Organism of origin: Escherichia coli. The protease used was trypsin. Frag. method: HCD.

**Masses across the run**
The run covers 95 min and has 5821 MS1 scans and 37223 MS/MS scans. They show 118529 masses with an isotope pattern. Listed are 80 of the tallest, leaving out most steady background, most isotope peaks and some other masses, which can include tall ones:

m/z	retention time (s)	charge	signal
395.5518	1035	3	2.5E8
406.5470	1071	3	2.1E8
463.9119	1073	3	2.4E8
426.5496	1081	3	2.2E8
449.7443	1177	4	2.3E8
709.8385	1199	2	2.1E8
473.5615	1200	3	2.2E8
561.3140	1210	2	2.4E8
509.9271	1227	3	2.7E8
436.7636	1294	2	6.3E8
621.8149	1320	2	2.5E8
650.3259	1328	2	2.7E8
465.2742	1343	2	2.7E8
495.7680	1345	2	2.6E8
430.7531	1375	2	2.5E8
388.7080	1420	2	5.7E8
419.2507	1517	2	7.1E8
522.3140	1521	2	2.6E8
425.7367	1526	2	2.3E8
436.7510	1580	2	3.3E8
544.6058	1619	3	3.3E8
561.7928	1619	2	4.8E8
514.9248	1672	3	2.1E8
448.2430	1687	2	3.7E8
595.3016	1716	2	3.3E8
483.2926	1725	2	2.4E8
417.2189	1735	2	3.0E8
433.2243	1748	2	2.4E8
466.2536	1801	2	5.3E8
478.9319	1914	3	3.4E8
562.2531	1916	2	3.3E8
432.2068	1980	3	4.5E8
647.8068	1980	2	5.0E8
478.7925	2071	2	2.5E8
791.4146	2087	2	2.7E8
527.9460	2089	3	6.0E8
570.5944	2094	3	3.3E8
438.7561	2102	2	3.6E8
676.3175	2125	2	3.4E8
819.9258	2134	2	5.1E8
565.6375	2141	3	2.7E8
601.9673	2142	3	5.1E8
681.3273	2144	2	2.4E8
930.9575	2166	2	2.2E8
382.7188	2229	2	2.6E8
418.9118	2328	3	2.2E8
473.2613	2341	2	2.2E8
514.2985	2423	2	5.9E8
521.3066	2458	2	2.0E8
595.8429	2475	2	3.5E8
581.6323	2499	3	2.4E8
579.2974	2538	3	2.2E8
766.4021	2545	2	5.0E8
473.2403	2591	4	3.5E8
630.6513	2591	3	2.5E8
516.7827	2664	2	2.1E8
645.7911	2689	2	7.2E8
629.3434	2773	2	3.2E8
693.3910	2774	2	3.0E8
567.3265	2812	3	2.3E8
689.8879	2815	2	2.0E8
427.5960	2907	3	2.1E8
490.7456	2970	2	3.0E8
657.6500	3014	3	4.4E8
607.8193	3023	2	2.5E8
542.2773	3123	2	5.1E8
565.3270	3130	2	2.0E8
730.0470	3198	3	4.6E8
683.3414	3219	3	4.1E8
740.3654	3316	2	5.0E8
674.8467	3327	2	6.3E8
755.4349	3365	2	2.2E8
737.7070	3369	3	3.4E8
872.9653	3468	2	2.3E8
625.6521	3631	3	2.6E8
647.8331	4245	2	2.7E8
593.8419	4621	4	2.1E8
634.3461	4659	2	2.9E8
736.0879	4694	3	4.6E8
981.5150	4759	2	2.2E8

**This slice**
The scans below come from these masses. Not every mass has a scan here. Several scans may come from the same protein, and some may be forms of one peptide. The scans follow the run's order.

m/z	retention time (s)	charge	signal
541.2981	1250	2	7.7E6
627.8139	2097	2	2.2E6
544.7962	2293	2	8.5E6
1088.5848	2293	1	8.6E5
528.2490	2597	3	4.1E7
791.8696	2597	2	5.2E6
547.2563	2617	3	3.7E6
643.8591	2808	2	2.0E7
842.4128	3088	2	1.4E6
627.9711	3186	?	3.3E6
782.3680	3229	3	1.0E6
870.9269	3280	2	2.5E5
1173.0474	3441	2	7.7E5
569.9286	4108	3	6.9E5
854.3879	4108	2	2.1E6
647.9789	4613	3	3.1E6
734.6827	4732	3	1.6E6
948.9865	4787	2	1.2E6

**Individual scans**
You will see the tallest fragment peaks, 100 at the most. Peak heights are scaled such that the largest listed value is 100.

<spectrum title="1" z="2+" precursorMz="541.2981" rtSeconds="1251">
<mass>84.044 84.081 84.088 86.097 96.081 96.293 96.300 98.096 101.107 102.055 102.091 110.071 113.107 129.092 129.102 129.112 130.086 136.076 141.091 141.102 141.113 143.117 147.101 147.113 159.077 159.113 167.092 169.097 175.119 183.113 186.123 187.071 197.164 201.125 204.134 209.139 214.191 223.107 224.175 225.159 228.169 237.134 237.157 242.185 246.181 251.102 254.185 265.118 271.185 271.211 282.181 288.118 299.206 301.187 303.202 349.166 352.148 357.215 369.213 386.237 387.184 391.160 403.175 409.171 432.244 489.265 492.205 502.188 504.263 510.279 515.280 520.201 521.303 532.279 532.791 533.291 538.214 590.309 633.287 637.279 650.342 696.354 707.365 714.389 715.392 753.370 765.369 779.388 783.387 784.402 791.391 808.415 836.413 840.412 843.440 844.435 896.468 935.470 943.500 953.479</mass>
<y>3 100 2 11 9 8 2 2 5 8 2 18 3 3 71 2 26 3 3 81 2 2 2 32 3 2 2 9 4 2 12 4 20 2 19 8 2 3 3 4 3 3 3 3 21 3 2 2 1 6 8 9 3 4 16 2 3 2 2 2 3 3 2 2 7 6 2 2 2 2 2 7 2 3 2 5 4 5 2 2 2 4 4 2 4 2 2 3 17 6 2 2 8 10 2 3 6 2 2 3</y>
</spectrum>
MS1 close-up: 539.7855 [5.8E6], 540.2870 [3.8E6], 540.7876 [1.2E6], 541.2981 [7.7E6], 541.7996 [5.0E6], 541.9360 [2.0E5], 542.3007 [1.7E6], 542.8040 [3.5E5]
Interpretation: (+57.02)-KLSYTGEVK
Conf.: more likely than not, 80%
Close rivals: K(+57.02)LSYTGEVK [less likely, 10%]
Source protein: Transaldolase B (talB, P0A871)
Assignments (best match): 84.044 -> immonium E-18, 84.081 -> immonium K-17, 86.097 -> immonium L/I, 101.107 -> immonium K, 102.055 -> immonium E, 129.102 -> y1-18, 130.086 -> y1-17, 136.076 -> immonium Y, 147.113 -> y1, 186.123 -> b1, 228.169 -> y2-18, 246.181 -> y2, 271.211 -> a2, 282.181 -> b2-17, 288.118 -> int(TGE), 299.206 -> b2, 352.148 -> int(SYT), 357.215 -> y3-18, 369.213 -> b3-17, 386.237 -> b3, 387.184 -> int(TGEV), 409.171 -> int(SYTG), 432.244 -> y4, 515.280 -> y5-18, 532.279 -> b4-17, 533.291 -> y5, 650.342 -> b5, 696.354 -> y6, 707.365 -> b6, 765.369 -> y7-18, 783.387 -> y7, 808.415 -> a7, 836.413 -> b7, 896.468 -> y8, 935.470 -> b8

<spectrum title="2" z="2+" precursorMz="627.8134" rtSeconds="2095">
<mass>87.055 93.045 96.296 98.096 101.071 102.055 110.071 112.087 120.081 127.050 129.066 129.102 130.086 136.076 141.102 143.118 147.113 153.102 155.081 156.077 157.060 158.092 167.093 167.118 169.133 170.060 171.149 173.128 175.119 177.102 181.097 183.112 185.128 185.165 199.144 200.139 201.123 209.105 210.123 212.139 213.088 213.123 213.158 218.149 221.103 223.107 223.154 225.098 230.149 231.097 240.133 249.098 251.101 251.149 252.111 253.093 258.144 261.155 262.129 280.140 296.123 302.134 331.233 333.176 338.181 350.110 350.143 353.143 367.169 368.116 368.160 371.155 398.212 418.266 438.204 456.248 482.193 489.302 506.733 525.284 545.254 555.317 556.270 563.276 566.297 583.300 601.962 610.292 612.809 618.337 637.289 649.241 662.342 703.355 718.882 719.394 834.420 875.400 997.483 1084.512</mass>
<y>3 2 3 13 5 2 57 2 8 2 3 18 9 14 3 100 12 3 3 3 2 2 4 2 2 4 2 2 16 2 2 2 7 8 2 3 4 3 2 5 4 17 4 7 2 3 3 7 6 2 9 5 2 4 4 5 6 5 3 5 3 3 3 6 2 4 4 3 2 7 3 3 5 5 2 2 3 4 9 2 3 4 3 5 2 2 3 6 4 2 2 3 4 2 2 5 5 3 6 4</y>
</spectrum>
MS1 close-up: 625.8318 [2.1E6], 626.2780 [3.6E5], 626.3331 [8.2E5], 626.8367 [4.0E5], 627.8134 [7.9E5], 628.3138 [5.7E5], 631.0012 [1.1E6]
Interpretation: (+57.02)-LSYDTEASIAK
Conf.: highly likely, 90%
Source protein: Transaldolase B (talB, P0A871)
Assignments: 102.055 -> immonium E, 129.102 -> y1-18, 130.086 -> y1-17, 136.076 -> immonium Y, 143.118 -> a1, 147.113 -> y1, 200.139 -> y2-18, 201.123 -> y2-17, 218.149 -> y2, 230.149 -> a2, 240.133 -> b2-18, 258.144 -> b2, 302.134 -> int(TEA), 331.233 -> y3, 418.266 -> y4, 489.302 -> y5, 719.394 -> y7, 834.420 -> y8, 997.483 -> y9, 1084.512 -> y10

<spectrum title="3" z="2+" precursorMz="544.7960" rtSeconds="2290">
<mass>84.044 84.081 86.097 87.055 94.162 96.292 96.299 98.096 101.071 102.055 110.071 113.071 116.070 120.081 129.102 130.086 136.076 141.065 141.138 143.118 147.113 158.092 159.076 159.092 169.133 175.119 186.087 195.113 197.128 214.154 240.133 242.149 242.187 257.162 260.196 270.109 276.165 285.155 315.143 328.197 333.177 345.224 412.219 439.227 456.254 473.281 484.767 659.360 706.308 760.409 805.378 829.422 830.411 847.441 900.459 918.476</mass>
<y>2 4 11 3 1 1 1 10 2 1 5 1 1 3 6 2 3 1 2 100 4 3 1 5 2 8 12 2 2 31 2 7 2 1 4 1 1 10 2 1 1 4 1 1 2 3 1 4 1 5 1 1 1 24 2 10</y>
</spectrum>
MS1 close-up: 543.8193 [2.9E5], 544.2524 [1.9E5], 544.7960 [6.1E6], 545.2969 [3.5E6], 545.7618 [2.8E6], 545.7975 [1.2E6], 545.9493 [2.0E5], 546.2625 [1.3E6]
Interpretation: (+57.02)-LASTWQGIR
Conf.: highly likely, 85%
Source protein: Transaldolase B (talB, P0A871)
Assignments: 84.044 -> immonium Q-17, 86.097 -> immonium L/I, 101.071 -> immonium Q, 141.065 -> int(AS-18), 143.118 -> a1, 158.092 -> y1-17, 159.076 -> int(AS), 159.092 -> immonium W, 175.119 -> y1, 186.087 -> int(QG), 214.154 -> a2, 242.149 -> b2, 315.143 -> int(WQ), 328.197 -> y3-17, 345.224 -> y3, 412.219 -> b4-18, 456.254 -> y4-17, 473.281 -> y4, 659.360 -> y5, 760.409 -> y6, 829.422 -> y7-18, 830.411 -> y7-17, 847.441 -> y7, 900.459 -> y8-18, 918.476 -> y8

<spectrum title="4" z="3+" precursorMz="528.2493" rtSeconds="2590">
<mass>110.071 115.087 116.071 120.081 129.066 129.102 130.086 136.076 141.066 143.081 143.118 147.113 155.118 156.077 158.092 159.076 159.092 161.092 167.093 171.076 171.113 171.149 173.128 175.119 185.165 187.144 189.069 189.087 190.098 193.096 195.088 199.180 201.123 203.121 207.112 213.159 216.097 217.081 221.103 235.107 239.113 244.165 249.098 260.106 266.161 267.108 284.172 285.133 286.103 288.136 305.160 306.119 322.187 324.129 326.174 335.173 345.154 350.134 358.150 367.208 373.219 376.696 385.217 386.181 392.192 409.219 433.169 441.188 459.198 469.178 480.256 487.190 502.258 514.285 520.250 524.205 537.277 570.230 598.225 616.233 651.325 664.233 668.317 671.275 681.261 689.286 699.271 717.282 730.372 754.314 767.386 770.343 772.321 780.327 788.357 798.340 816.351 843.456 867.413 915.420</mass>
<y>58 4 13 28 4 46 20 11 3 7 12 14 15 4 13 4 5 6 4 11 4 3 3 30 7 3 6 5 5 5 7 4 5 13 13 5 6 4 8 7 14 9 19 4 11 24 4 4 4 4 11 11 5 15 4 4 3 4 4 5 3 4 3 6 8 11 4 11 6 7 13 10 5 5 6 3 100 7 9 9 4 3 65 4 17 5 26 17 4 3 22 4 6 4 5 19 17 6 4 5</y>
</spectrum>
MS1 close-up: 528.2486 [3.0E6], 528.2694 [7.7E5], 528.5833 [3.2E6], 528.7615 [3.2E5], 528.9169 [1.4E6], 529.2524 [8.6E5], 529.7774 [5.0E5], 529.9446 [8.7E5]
Interpretation: EHGYETVVMGASFR
Conf.: almost certain, 99%
Source protein: Transaldolase B (talB, P0A871)
Assignments: 110.071 -> immonium H, 120.081 -> immonium F, 129.066 -> int(GA), 136.076 -> immonium Y, 141.066 -> int(AS-18), 158.092 -> y1-17, 159.076 -> int(AS), 167.093 -> int(HG-28), 173.128 -> int(TV-28), 175.119 -> y1, 189.069 -> int(MG), 195.088 -> int(HG), 201.123 -> int(TV), 207.112 -> int(SF-28), 216.097 -> int(GAS), 235.107 -> int(SF), 239.113 -> a2, 249.098 -> b2-18, 260.106 -> int(MGA), 267.108 -> b2, 288.136 -> int(VMG), 305.160 -> y2-17, 306.119 -> b3-18, 322.187 -> y2, 324.129 -> b3, 350.134 -> int(GYE), 358.150 -> int(HGY), 392.192 -> y3-17, 409.219 -> y3, 459.198 -> a4, 469.178 -> b4-18, 480.256 -> y4, 487.190 -> b4, 520.250 -> y5-17, 537.277 -> y5, 598.225 -> b5-18, 616.233 -> b5, 668.317 -> y6, 689.286 -> a6, 699.271 -> b6-18, 717.282 -> b6, 767.386 -> y7, 788.357 -> a7, 798.340 -> b7-18, 816.351 -> b7, 915.420 -> b8
Probable second peptide in the scan: VILLDEPTR, charge 2, m/z 528.31; its peaks: 213.159 -> b2, 373.219 -> y3, 502.258 -> y4, 730.372 -> y6, 843.456 -> y7

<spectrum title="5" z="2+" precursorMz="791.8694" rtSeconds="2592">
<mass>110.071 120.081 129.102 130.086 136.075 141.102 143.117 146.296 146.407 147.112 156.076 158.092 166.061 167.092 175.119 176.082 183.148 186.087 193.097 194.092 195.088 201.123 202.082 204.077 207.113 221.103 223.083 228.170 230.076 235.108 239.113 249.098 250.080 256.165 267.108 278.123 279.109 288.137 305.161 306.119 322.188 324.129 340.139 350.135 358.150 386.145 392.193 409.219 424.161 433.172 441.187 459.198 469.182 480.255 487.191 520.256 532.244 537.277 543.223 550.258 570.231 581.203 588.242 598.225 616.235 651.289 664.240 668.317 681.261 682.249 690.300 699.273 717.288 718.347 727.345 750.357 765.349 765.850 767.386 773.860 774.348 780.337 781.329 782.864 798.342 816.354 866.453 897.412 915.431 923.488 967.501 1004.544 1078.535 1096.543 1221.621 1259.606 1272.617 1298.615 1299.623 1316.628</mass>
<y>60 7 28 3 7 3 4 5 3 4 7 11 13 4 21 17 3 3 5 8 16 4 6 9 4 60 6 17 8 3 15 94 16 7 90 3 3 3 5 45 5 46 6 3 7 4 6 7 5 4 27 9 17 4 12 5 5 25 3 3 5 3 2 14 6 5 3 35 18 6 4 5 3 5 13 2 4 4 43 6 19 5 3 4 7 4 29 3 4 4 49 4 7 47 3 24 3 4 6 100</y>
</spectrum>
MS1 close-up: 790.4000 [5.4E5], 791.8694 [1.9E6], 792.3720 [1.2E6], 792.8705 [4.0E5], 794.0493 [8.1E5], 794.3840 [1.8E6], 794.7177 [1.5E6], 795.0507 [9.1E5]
The same neutral mass as scan 4, at another charge and at about the same time. Shared peaks include that scan's b7, y1, y2, y3, y4, y5, y6 and y7.
Interpretation: EHGYETVVMGASFR
Conf.: almost certain, 99%
Source protein: Transaldolase B (talB, P0A871)
Assignments: 110.071 -> immonium H, 120.081 -> immonium F, 136.075 -> immonium Y, 158.092 -> y1-17, 167.092 -> int(HG-28), 175.119 -> y1, 195.088 -> int(HG), 201.123 -> int(TV), 207.113 -> int(SF-28), 235.108 -> int(SF), 239.113 -> a2, 249.098 -> b2-18, 267.108 -> b2, 288.137 -> int(VMG), 305.161 -> y2-17, 306.119 -> b3-18, 322.188 -> y2, 324.129 -> b3, 350.135 -> int(GYE), 358.150 -> int(HGY), 392.193 -> y3-17, 409.219 -> y3, 459.198 -> a4, 469.182 -> b4-18, 480.255 -> y4, 487.191 -> b4, 520.256 -> y5-17, 537.277 -> y5, 588.242 -> a5, 598.225 -> b5-18, 616.235 -> b5, 651.289 -> y6-17, 668.317 -> y6, 699.273 -> b6-18, 717.288 -> b6, 718.347 -> y13-18(2+), 727.345 -> y13(2+), 750.357 -> y7-17, 767.386 -> y7, 782.864 -> p-18(2+), 798.342 -> b7-18, 816.354 -> b7, 866.453 -> y8, 897.412 -> b8-18, 967.501 -> y9, 1078.535 -> y10-18, 1096.543 -> y10, 1259.606 -> y11, 1298.615 -> y12-18, 1299.623 -> y12-18 iso1, 1316.628 -> y12

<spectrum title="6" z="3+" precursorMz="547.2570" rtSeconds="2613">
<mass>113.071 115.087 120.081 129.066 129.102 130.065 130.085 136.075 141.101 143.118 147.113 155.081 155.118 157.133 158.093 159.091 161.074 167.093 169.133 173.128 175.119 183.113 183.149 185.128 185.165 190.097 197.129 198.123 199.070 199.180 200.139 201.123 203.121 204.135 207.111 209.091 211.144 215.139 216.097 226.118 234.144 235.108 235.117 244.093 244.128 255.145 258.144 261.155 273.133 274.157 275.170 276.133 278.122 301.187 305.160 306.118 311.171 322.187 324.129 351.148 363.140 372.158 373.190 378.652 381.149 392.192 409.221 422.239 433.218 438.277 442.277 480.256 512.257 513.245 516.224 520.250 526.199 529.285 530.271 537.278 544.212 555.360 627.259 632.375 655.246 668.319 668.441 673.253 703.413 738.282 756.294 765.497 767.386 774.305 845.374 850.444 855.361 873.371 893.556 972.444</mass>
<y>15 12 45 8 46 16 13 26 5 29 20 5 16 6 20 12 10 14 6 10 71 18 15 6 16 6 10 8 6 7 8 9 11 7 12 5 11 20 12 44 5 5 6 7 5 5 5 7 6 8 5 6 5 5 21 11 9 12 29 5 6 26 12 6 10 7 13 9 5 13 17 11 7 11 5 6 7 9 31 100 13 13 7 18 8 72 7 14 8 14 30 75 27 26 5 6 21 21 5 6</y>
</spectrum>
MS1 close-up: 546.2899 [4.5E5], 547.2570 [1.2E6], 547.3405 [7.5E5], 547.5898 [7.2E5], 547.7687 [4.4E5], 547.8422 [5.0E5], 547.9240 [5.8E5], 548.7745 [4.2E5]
Against scan 4, this peptide measures about 57.02 Da heavier. Shared peaks include scan 4's y1, y2, y3, y4, y5, y6 and y7. Moved by the same mass: scan 4's b2 to 324.129, b3 to 381.149, b4 to 544.212, b5 to 673.253, b6 to 774.305.
Interpretation: (+57.02)-EHGYETVVMGASFR
Conf.: about even, 50%
Close rivals: EH(+57.02)GYETVVMGASFR [less likely, 20%]
Source protein: Transaldolase B (talB, P0A871), if the peptide is right
Assignments (best match): 120.081 -> immonium F, 129.066 -> int(GA), 136.075 -> immonium Y, 158.093 -> y1-17, 173.128 -> int(TV-28), 175.119 -> y1, 183.113 -> int(TV-18), 201.123 -> int(TV), 207.111 -> int(SF-28), 216.097 -> int(GAS), 235.108 -> int(SF), 305.160 -> y2-17, 306.118 -> b2-18, 322.187 -> y2, 324.129 -> b2, 363.140 -> b3-18, 378.652 -> b6-18(2+), 381.149 -> b3, 392.192 -> y3-17, 409.221 -> y3, 480.256 -> y4, 520.250 -> y5-17, 526.199 -> b4-18, 537.278 -> y5, 544.212 -> b4, 655.246 -> b5-18, 668.319 -> y6, 673.253 -> b5, 756.294 -> b6-18, 767.386 -> y7, 774.305 -> b6, 845.374 -> a7, 855.361 -> b7-18, 873.371 -> b7, 972.444 -> b8

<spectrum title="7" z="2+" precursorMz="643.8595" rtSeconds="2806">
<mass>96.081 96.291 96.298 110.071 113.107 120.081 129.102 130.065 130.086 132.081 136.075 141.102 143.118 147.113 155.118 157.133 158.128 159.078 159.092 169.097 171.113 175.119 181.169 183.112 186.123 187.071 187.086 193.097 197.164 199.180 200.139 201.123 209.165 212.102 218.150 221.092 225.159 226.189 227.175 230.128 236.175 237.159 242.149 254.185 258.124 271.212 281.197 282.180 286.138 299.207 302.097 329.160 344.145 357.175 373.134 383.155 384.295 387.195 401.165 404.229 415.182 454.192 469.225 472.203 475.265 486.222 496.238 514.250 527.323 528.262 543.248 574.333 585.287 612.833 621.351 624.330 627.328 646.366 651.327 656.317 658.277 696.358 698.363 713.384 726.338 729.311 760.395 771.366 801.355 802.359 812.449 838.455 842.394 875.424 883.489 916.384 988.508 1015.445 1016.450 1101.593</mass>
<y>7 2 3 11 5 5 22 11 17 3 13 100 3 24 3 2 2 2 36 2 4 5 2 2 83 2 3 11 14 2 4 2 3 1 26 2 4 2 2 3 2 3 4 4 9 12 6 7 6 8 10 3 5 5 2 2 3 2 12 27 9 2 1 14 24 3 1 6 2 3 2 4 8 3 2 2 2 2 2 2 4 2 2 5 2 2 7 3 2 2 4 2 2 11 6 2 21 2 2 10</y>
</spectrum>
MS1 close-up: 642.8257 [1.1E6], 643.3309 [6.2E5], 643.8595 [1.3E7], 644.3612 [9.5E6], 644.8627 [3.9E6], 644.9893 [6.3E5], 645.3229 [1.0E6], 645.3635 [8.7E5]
Interpretation: (+57.02)-KLIDDAVAWAK
Conf.: more likely than not, 80%
Close rivals: K(+57.02)LIDDAVAWAK [less likely, 10%]
Source protein: Transaldolase B (talB, P0A871)
Assignments (best match): 129.102 -> y1-18, 130.086 -> y1-17, 143.118 -> int(AV-28), 147.113 -> y1, 158.128 -> a1, 159.078 -> int(DA-28), 159.092 -> immonium W, 171.113 -> int(AV), 186.123 -> b1, 187.071 -> int(DA), 199.180 -> int(LI-28), 200.139 -> y2-18, 201.123 -> y2-17, 218.150 -> y2, 227.175 -> int(LI), 230.128 -> int(AW-28), 242.149 -> int(AVA), 258.124 -> int(AW), 271.212 -> a2, 281.197 -> b2-18, 282.180 -> b2-17, 286.138 -> int(DAV), 299.207 -> b2, 302.097 -> int(DDA), 329.160 -> int(AWA), 344.145 -> int(IDD), 357.175 -> int(DAVA), 384.295 -> a3, 401.165 -> int(DDAV), 404.229 -> y3, 415.182 -> int(IDDA), 475.265 -> y4, 527.323 -> b4, 574.333 -> y5, 624.330 -> b5-18, 696.358 -> b6-17, 713.384 -> b6, 760.395 -> y7, 812.449 -> b7, 875.424 -> y8, 883.489 -> b8, 988.508 -> y9, 1101.593 -> y10

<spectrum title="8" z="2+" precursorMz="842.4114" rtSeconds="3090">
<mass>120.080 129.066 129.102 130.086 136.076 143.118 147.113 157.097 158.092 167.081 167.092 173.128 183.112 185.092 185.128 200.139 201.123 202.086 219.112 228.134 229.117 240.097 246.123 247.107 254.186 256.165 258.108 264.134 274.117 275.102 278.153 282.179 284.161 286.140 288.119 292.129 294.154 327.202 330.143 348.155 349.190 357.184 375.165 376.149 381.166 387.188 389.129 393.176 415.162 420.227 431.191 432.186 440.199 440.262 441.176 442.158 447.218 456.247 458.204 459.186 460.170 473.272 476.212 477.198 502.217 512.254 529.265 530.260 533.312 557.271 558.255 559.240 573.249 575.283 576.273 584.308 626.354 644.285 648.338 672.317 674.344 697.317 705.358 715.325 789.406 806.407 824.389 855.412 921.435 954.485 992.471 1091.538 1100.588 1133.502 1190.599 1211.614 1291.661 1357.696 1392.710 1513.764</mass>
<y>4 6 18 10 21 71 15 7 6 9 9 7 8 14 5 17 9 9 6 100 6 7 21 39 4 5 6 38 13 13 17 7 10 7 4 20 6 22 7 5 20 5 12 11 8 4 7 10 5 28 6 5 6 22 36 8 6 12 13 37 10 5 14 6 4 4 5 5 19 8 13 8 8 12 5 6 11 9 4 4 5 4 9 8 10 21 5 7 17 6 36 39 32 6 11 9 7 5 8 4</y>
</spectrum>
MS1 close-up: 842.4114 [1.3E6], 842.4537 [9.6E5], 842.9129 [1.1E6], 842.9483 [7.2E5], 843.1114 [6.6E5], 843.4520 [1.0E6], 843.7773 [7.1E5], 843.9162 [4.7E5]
Interpretation: QYTTVVADTGDIAAMK
Conf.: highly likely, 90%
Source protein: Transaldolase B (talB, P0A871)
Assignments: 129.102 -> y1-18, 130.086 -> y1-17, 136.076 -> immonium Y, 147.113 -> y1, 256.165 -> int(IAA), 264.134 -> a2, 274.117 -> b2-18, 275.102 -> b2-17, 278.153 -> y2, 286.140 -> int(VAD), 288.119 -> int(ADT), 292.129 -> b2, 349.190 -> y3, 375.165 -> b3-18, 376.149 -> b3-17, 387.188 -> int(VADT), 389.129 -> int(DTGD), 393.176 -> b3, 420.227 -> y4, 476.212 -> b4-18, 477.198 -> b4-17, 533.312 -> y5, 575.283 -> b5-18, 648.338 -> y6, 674.344 -> b6-18, 705.358 -> y7, 806.407 -> y8, 921.435 -> y9, 992.471 -> y10, 1091.538 -> y11, 1133.502 -> b11-18, 1190.599 -> y12, 1291.661 -> y13, 1392.710 -> y14

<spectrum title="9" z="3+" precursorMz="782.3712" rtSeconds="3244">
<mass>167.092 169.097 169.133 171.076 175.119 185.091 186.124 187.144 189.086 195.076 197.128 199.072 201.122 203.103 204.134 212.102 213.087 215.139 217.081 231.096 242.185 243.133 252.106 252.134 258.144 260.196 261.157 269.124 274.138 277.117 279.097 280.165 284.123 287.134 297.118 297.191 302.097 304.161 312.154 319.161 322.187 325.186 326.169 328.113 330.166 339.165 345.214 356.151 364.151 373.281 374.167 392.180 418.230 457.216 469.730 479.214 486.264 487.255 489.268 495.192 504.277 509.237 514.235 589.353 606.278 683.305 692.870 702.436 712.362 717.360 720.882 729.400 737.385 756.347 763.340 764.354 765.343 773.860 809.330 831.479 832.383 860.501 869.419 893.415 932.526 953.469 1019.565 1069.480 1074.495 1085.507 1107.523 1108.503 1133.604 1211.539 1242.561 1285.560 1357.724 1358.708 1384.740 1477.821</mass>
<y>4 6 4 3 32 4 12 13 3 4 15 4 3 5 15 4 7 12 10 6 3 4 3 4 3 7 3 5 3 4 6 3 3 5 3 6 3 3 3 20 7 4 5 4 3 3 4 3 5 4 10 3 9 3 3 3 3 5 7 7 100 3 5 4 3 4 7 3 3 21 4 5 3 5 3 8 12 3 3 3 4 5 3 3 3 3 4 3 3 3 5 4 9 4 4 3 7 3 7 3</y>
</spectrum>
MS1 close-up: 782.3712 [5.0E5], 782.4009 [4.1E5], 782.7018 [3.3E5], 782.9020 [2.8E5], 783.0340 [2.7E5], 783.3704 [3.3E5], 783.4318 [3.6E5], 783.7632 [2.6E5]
Interpretation: ITESEFLWQHNQDPMAVDK(+57.02)
Conf.: more likely than not, 75%
Source protein: Transaldolase B (talB, P0A871), if the peptide is right
Assignments: 186.124 -> y1-18, 187.144 -> a2, 197.128 -> b2-18, 204.134 -> y1, 215.139 -> b2, 319.161 -> y2, 326.169 -> b3-18, 364.151 -> int(SEF), 418.230 -> y3, 489.268 -> y4, 495.192 -> int(HNQD), 514.235 -> int(PMAVD), 606.278 -> y10(2+), 717.360 -> y6, 763.340 -> y12(2+), 832.383 -> y7, 893.415 -> y14(2+), 1074.495 -> y9, 1211.539 -> y10

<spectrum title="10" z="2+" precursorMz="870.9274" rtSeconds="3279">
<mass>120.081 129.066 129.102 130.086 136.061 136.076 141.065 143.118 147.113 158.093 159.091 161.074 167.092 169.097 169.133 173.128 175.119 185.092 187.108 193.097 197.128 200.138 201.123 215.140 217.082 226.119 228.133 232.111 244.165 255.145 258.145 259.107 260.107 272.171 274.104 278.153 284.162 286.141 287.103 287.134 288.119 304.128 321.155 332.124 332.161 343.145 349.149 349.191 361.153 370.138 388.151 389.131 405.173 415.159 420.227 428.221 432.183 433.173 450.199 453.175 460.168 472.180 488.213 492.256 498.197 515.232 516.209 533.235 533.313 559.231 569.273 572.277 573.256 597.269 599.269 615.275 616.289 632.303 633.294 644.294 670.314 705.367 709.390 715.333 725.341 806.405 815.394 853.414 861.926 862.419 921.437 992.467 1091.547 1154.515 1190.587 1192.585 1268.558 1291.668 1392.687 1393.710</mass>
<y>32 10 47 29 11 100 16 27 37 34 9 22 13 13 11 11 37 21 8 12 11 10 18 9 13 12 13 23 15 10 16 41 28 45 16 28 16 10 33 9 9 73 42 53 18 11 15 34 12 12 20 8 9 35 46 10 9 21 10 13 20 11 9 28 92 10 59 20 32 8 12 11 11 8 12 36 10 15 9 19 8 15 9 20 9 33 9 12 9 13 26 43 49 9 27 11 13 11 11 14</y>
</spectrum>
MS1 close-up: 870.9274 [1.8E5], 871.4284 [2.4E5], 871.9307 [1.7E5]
Relative to scan 8, this peptide measures about 57.03 Da heavier. Recurring here: that scan's y5, y7, y8, y9, y10, y11, y12 and y13. Moved by the same mass: scan 8's b3 to 450.199.
Interpretation: (+57.02)-QYTTVVADTGDIAAMK
Conf.: more likely than not, 65%
Source protein: Transaldolase B (talB, P0A871), if the peptide is right
Assignments: 129.102 -> y1-18, 130.086 -> y1-17, 136.076 -> immonium Y, 147.113 -> y1, 158.093 -> a1, 274.104 -> int(DTG), 278.153 -> y2, 286.141 -> int(VAD), 288.119 -> int(ADT), 321.155 -> a2, 332.124 -> b2-17, 332.161 -> y3-17, 349.149 -> b2, 349.191 -> y3, 389.131 -> int(DTGD), 420.227 -> y4, 432.183 -> b3-18, 433.173 -> b3-17, 450.199 -> b3, 533.235 -> b4-18, 533.313 -> y5, 632.303 -> b5-18, 633.294 -> b5-17, 705.367 -> y7, 806.405 -> y8, 861.926 -> p-18(2+), 862.419 -> p-17(2+), 921.437 -> y9, 992.467 -> y10, 1091.547 -> y11, 1190.587 -> y12, 1291.668 -> y13, 1392.687 -> b13

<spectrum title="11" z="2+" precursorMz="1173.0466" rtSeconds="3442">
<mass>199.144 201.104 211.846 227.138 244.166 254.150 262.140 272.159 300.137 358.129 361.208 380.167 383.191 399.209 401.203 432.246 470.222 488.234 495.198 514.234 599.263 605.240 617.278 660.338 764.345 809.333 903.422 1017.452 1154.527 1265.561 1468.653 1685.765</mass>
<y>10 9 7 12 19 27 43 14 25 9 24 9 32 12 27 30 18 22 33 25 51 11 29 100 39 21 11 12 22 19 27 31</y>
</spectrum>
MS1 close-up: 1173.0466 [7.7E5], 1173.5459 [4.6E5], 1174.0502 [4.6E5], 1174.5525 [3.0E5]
Interpretation: (+57.02)-ITESEFLWQHNQDPMAVDK
Conf.: more likely than not, 75%
Source protein: Transaldolase B (talB, P0A871), if the peptide is right
Assignments: 244.166 -> a2, 254.150 -> b2-18, 262.140 -> y2, 272.159 -> b2, 300.137 -> int(PMA), 361.208 -> y3, 380.167 -> int(QHN), 383.191 -> b3-18, 399.209 -> int(PMAV), 401.203 -> b3, 432.246 -> y4, 470.222 -> b4-18, 488.234 -> b4, 495.198 -> int(HNQD), 514.234 -> int(PMAVD), 599.263 -> b5-18, 617.278 -> b5, 660.338 -> y6, 764.345 -> b6, 903.422 -> y8, 1154.527 -> y10, 1265.561 -> y11-17, 1468.653 -> y12, 1685.765 -> b13

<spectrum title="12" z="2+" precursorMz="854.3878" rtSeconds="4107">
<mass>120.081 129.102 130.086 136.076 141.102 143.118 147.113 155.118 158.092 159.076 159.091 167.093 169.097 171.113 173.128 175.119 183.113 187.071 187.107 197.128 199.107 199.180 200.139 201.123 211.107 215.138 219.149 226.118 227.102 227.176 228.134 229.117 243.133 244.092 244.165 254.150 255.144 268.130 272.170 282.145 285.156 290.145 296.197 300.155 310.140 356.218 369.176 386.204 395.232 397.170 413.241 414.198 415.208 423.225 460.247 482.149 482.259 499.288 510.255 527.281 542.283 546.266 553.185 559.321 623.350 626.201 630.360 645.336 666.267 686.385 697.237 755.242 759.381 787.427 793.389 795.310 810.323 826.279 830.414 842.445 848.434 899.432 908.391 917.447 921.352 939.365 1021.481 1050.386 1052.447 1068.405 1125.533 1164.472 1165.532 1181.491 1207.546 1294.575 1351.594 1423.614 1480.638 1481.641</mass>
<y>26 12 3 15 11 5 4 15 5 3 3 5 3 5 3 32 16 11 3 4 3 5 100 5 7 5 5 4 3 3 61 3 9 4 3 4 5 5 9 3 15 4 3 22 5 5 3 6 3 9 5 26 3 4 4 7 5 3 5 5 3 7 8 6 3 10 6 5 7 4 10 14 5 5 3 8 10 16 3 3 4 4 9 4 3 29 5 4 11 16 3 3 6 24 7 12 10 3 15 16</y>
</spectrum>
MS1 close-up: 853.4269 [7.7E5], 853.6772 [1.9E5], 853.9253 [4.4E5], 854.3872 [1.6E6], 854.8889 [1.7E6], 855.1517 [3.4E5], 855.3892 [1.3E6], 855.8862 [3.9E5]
Interpretation: NIGEILELAGC(+305.07)DR
Conf.: highly likely, 90%
Source protein: Transaldolase B (talB, P0A871)
Assignments: 143.118 -> int(IG-28), 158.092 -> y1-17, 159.076 -> int(GE-28), 171.113 -> int(IG), 175.119 -> y1, 187.071 -> int(GE), 199.180 -> int(IL-28), 200.139 -> a2, 211.107 -> b2-17, 215.138 -> int(EI-28), 227.176 -> int(IL), 228.134 -> b2, 243.133 -> int(EI), 268.130 -> b3-17, 282.145 -> int(IGE-18), 285.156 -> b3, 290.145 -> y2, 300.155 -> int(IGE), 356.218 -> int(EIL), 386.204 -> a4, 397.170 -> b4-17, 413.241 -> int(IGEI), 414.198 -> b4, 499.288 -> a5, 510.255 -> b5-17, 527.281 -> b5, 755.242 -> y4, 826.279 -> y5, 921.352 -> y6-18, 939.365 -> y6, 1068.405 -> y7, 1164.472 -> y8-17, 1181.491 -> y8, 1294.575 -> y9, 1423.614 -> y10, 1480.638 -> y11, 1481.641 -> y11 iso1

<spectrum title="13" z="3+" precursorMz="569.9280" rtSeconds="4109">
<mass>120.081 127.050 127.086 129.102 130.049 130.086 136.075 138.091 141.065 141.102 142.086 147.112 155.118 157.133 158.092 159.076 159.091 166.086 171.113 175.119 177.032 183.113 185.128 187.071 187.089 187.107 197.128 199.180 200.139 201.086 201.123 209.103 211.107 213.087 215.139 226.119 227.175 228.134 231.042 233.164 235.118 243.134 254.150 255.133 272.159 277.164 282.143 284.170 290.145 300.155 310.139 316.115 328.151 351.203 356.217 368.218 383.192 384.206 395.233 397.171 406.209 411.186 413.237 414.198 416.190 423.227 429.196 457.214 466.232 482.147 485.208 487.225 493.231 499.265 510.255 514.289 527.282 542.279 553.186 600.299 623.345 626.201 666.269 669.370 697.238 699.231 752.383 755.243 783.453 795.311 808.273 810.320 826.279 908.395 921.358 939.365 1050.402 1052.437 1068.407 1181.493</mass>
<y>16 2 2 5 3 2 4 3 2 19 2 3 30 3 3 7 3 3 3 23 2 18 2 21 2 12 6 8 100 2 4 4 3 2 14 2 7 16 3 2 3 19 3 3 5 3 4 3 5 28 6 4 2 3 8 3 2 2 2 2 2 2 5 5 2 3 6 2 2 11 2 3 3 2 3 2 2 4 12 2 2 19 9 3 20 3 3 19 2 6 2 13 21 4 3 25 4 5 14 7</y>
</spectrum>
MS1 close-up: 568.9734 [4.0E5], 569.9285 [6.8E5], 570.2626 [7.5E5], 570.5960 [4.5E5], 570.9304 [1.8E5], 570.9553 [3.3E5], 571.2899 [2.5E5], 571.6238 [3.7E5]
Same neutral mass as scan 12, at another charge and at about the same time. Recurring here: scan 12's b5, y1, y2, y4, y5, y6, y7 and y8.
Interpretation: NIGEILELAGC(+305.07)DR
Conf.: highly likely, 85%
Source protein: Transaldolase B (talB, P0A871)
Assignments: 158.092 -> y1-17, 175.119 -> y1, 200.139 -> a2, 211.107 -> b2-17, 228.134 -> b2, 282.143 -> int(IGE-18), 290.145 -> y2, 300.155 -> int(IGE), 356.217 -> int(EIL), 397.171 -> b4-17, 413.237 -> int(IGEI), 414.198 -> b4, 510.255 -> b5-17, 527.282 -> b5, 623.345 -> b6-17, 752.383 -> b7-17, 755.243 -> y4, 808.273 -> y5-18, 826.279 -> y5, 921.358 -> y6-18, 939.365 -> y6, 1050.402 -> y7-18, 1068.407 -> y7, 1181.493 -> y8

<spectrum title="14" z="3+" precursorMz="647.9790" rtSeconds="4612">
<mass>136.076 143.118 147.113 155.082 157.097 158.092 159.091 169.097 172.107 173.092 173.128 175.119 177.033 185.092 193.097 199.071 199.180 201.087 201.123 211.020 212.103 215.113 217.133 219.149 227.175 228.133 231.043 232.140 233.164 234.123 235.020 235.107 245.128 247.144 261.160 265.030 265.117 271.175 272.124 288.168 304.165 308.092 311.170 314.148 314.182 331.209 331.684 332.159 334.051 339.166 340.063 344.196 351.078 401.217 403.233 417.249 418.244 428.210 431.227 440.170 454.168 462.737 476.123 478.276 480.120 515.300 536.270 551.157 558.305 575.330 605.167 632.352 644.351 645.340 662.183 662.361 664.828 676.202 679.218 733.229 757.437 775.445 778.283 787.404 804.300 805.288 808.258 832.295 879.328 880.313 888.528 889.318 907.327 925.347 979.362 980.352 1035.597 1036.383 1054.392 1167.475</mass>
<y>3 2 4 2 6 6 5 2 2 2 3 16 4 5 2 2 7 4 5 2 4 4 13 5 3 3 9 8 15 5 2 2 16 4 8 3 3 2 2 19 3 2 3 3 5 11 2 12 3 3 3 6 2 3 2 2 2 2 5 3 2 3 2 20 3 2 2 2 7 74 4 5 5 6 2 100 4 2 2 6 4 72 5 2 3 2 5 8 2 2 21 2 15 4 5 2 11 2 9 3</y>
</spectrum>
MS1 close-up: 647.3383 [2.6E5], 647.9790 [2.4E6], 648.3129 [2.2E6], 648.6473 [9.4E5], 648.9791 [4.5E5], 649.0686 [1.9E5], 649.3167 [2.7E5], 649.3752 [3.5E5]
Interpretation: AC(+305.07)AEAGVFLISPFVGR
Conf.: highly likely, 90%
Source protein: Transaldolase B (talB, P0A871) (or a close relative)
Assignments: 157.097 -> int(GV), 158.092 -> y1-17, 173.092 -> int(AE-28), 173.128 -> int(IS-28), 175.119 -> y1, 185.092 -> int(SP), 199.180 -> int(LI-28), 201.087 -> int(AE), 201.123 -> int(IS), 215.113 -> y2-17, 217.133 -> int(PF-28), 219.149 -> int(VF-28), 227.175 -> int(LI), 228.133 -> int(AGV), 232.140 -> y2, 233.164 -> int(FL-28), 245.128 -> int(PF), 247.144 -> int(VF), 261.160 -> int(FL), 272.124 -> int(AEA), 288.168 -> y5(2+), 304.165 -> int(GVF), 314.148 -> int(SPF-18), 314.182 -> y3-17, 331.209 -> y3, 331.684 -> y6(2+), 332.159 -> int(SPF), 344.196 -> int(PFV), 401.217 -> int(PFVG), 417.249 -> int(GVFL), 431.227 -> int(SPFV), 478.276 -> y4, 480.120 -> b2, 551.157 -> b3, 558.305 -> y5-17, 575.330 -> y5, 644.351 -> y6-18, 645.340 -> y6-17, 662.361 -> y6, 733.229 -> b5-18, 757.437 -> y7-18, 775.445 -> y7, 808.258 -> b6, 879.328 -> a7, 888.528 -> y8, 889.318 -> b7-18, 907.327 -> b7, 1035.597 -> y9, 1036.383 -> b8-18, 1054.392 -> b8, 1167.475 -> b9

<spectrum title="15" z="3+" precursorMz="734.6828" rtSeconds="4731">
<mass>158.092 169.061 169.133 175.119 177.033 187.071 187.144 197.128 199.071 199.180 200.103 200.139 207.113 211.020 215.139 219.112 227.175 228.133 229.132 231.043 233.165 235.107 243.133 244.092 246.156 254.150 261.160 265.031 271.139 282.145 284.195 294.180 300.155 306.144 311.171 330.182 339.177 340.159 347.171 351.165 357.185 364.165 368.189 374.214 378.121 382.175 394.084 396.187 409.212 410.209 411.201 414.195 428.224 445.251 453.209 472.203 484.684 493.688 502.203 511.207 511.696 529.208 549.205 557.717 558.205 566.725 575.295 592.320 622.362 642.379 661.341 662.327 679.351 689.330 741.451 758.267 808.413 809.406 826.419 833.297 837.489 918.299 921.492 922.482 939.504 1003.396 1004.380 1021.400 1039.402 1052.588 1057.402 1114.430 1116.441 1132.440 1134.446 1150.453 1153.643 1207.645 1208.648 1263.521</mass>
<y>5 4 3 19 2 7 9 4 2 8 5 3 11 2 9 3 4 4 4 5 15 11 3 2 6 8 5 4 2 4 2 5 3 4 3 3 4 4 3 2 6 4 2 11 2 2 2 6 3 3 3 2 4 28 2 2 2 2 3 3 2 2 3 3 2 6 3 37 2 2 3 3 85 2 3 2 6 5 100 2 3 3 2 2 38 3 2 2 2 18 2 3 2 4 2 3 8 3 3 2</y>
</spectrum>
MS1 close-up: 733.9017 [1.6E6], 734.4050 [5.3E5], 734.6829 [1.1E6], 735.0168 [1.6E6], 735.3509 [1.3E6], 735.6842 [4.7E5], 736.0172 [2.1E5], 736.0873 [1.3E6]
Interpretation: EGINC(+305.07)NLTLLFSFAQAR
Conf.: highly likely, 90%
Source protein: Transaldolase B (talB, P0A871) (or a close relative)
Assignments: 158.092 -> y1-17, 169.061 -> b2-18, 175.119 -> y1, 187.071 -> b2, 187.144 -> int(LT-28), 197.128 -> int(LT-18), 199.180 -> int(LL-28), 200.103 -> int(AQ), 200.139 -> int(IN-28), 207.113 -> int(FS-28), 215.139 -> int(LT), 219.112 -> int(FA), 227.175 -> int(LL), 228.133 -> int(IN), 229.132 -> y2-17, 233.165 -> int(LF-28), 235.107 -> int(FS), 246.156 -> y2, 261.160 -> int(LF), 271.139 -> int(AQA), 282.145 -> b3-18, 300.155 -> b3, 306.144 -> int(SFA), 347.171 -> int(FAQ), 357.185 -> y3-17, 364.165 -> int(FSF-18), 374.214 -> y3, 382.175 -> int(FSF), 396.187 -> b4-18, 414.195 -> b4, 428.224 -> y4-17, 445.251 -> y4, 453.209 -> int(FSFA), 575.295 -> y5-17, 592.320 -> y5, 661.341 -> y6-18, 662.327 -> y6-17, 679.351 -> y6, 808.413 -> y7-18, 826.419 -> y7, 918.299 -> b6-18, 921.492 -> y8-18, 922.482 -> y8-17, 939.504 -> y8, 1052.588 -> y9, 1132.440 -> b8-18, 1150.453 -> b8, 1153.643 -> y10, 1263.521 -> b9

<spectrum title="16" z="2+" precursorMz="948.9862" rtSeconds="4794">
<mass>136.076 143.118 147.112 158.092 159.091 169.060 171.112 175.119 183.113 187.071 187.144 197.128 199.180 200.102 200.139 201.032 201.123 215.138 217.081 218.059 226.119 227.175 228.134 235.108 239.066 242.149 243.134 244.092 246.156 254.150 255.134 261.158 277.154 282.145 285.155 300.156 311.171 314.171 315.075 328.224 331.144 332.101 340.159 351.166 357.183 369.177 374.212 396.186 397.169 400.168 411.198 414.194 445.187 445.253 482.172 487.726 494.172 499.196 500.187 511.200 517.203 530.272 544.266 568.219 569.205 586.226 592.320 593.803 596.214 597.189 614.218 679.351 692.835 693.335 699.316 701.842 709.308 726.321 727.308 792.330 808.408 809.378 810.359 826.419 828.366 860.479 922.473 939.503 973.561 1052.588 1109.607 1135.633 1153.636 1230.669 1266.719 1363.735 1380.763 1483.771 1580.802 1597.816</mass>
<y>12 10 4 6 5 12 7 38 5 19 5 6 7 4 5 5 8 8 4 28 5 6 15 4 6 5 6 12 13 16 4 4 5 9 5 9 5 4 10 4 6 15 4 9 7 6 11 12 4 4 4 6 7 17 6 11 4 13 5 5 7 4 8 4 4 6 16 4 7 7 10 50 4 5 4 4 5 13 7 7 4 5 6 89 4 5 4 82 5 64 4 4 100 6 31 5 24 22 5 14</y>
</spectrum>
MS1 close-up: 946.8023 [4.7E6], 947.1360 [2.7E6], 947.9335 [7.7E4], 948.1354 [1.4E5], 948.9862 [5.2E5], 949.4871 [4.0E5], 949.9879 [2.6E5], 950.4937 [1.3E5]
Against scan 15, this peptide measures about 305.07 Da lighter. The peaks in common include that scan's y3, y4, y5, y6, y7, y8, y9 and y10.
Interpretation: EGINCNLTLLFSFAQAR
Conf.: almost certain, 99%
Source protein: Transaldolase B (talB, P0A871) (or a close relative)
Assignments: 143.118 -> int(GI-28), 158.092 -> y1-17, 169.060 -> b2-18, 171.112 -> int(GI), 175.119 -> y1, 187.071 -> b2, 187.144 -> int(LT-28), 197.128 -> int(LT-18), 199.180 -> int(LL-28), 200.102 -> int(AQ), 200.139 -> int(IN-28), 215.138 -> int(LT), 218.059 -> int(NC), 227.175 -> int(LL), 228.134 -> int(IN), 235.108 -> int(FS), 246.156 -> y2, 261.158 -> int(LF), 282.145 -> b3-18, 285.155 -> int(GIN), 300.156 -> b3, 328.224 -> int(LTL), 331.144 -> int(INC), 332.101 -> int(NCN), 374.212 -> y3, 396.186 -> b4-18, 397.169 -> b4-17, 414.194 -> b4, 445.187 -> int(INCN), 445.253 -> y4, 499.196 -> b5-18, 517.203 -> b5, 592.320 -> y5, 614.218 -> b6-17, 679.351 -> y6, 726.321 -> b7-18, 727.308 -> b7-17, 808.408 -> y7-18, 826.419 -> y7, 922.473 -> y8-17, 939.503 -> y8, 1052.588 -> y9, 1135.633 -> y10-18, 1153.636 -> y10, 1266.719 -> y11, 1363.735 -> y12-17, 1380.763 -> y12, 1483.771 -> y13, 1580.802 -> y14-17, 1597.816 -> y14

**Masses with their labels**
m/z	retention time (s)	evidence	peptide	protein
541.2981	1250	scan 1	(+57.02)-KLSYTGEVK (site uncertain)	talB
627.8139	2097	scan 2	(+57.02)-LSYDTEASIAK	talB
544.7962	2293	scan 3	(+57.02)-LASTWQGIR	talB
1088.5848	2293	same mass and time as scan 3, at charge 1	(+57.02)-LASTWQGIR	talB
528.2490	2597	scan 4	EHGYETVVMGASFR	talB
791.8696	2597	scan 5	EHGYETVVMGASFR	talB
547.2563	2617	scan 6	(+57.02)-EHGYETVVMGASFR (uncertain)	talB, if the peptide is right
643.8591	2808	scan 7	(+57.02)-KLIDDAVAWAK (site uncertain)	talB
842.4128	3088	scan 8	QYTTVVADTGDIAAMK	talB
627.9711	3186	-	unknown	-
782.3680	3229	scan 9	ITESEFLWQHNQDPMAVDK(+57.02) (uncertain)	talB, if the peptide is right
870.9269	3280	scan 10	(+57.02)-QYTTVVADTGDIAAMK (uncertain)	talB, if the peptide is right
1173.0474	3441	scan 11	(+57.02)-ITESEFLWQHNQDPMAVDK (uncertain)	talB, if the peptide is right
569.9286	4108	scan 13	NIGEILELAGC(+305.07)DR	talB
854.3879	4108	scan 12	NIGEILELAGC(+305.07)DR	talB
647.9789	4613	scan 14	AC(+305.07)AEAGVFLISPFVGR	talB (or a close relative)
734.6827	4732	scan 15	EGINC(+305.07)NLTLLFSFAQAR	talB (or a close relative)
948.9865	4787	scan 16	EGINCNLTLLFSFAQAR	talB (or a close relative)

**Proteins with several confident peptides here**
- Scans 1, 2, 3, 4, 5, 7, 8, 12, 13, 14, 15 and 16: 9 peptides of Transaldolase B (talB, P0A871). These scans cover residues 10-25, 50-60, 101-111, 133-141, 149-181, 215-241 and 262-270 of its 317 residues. 2 of the peptides could also come from a close relative. Scans 6, 9, 10 and 11 may belong here too.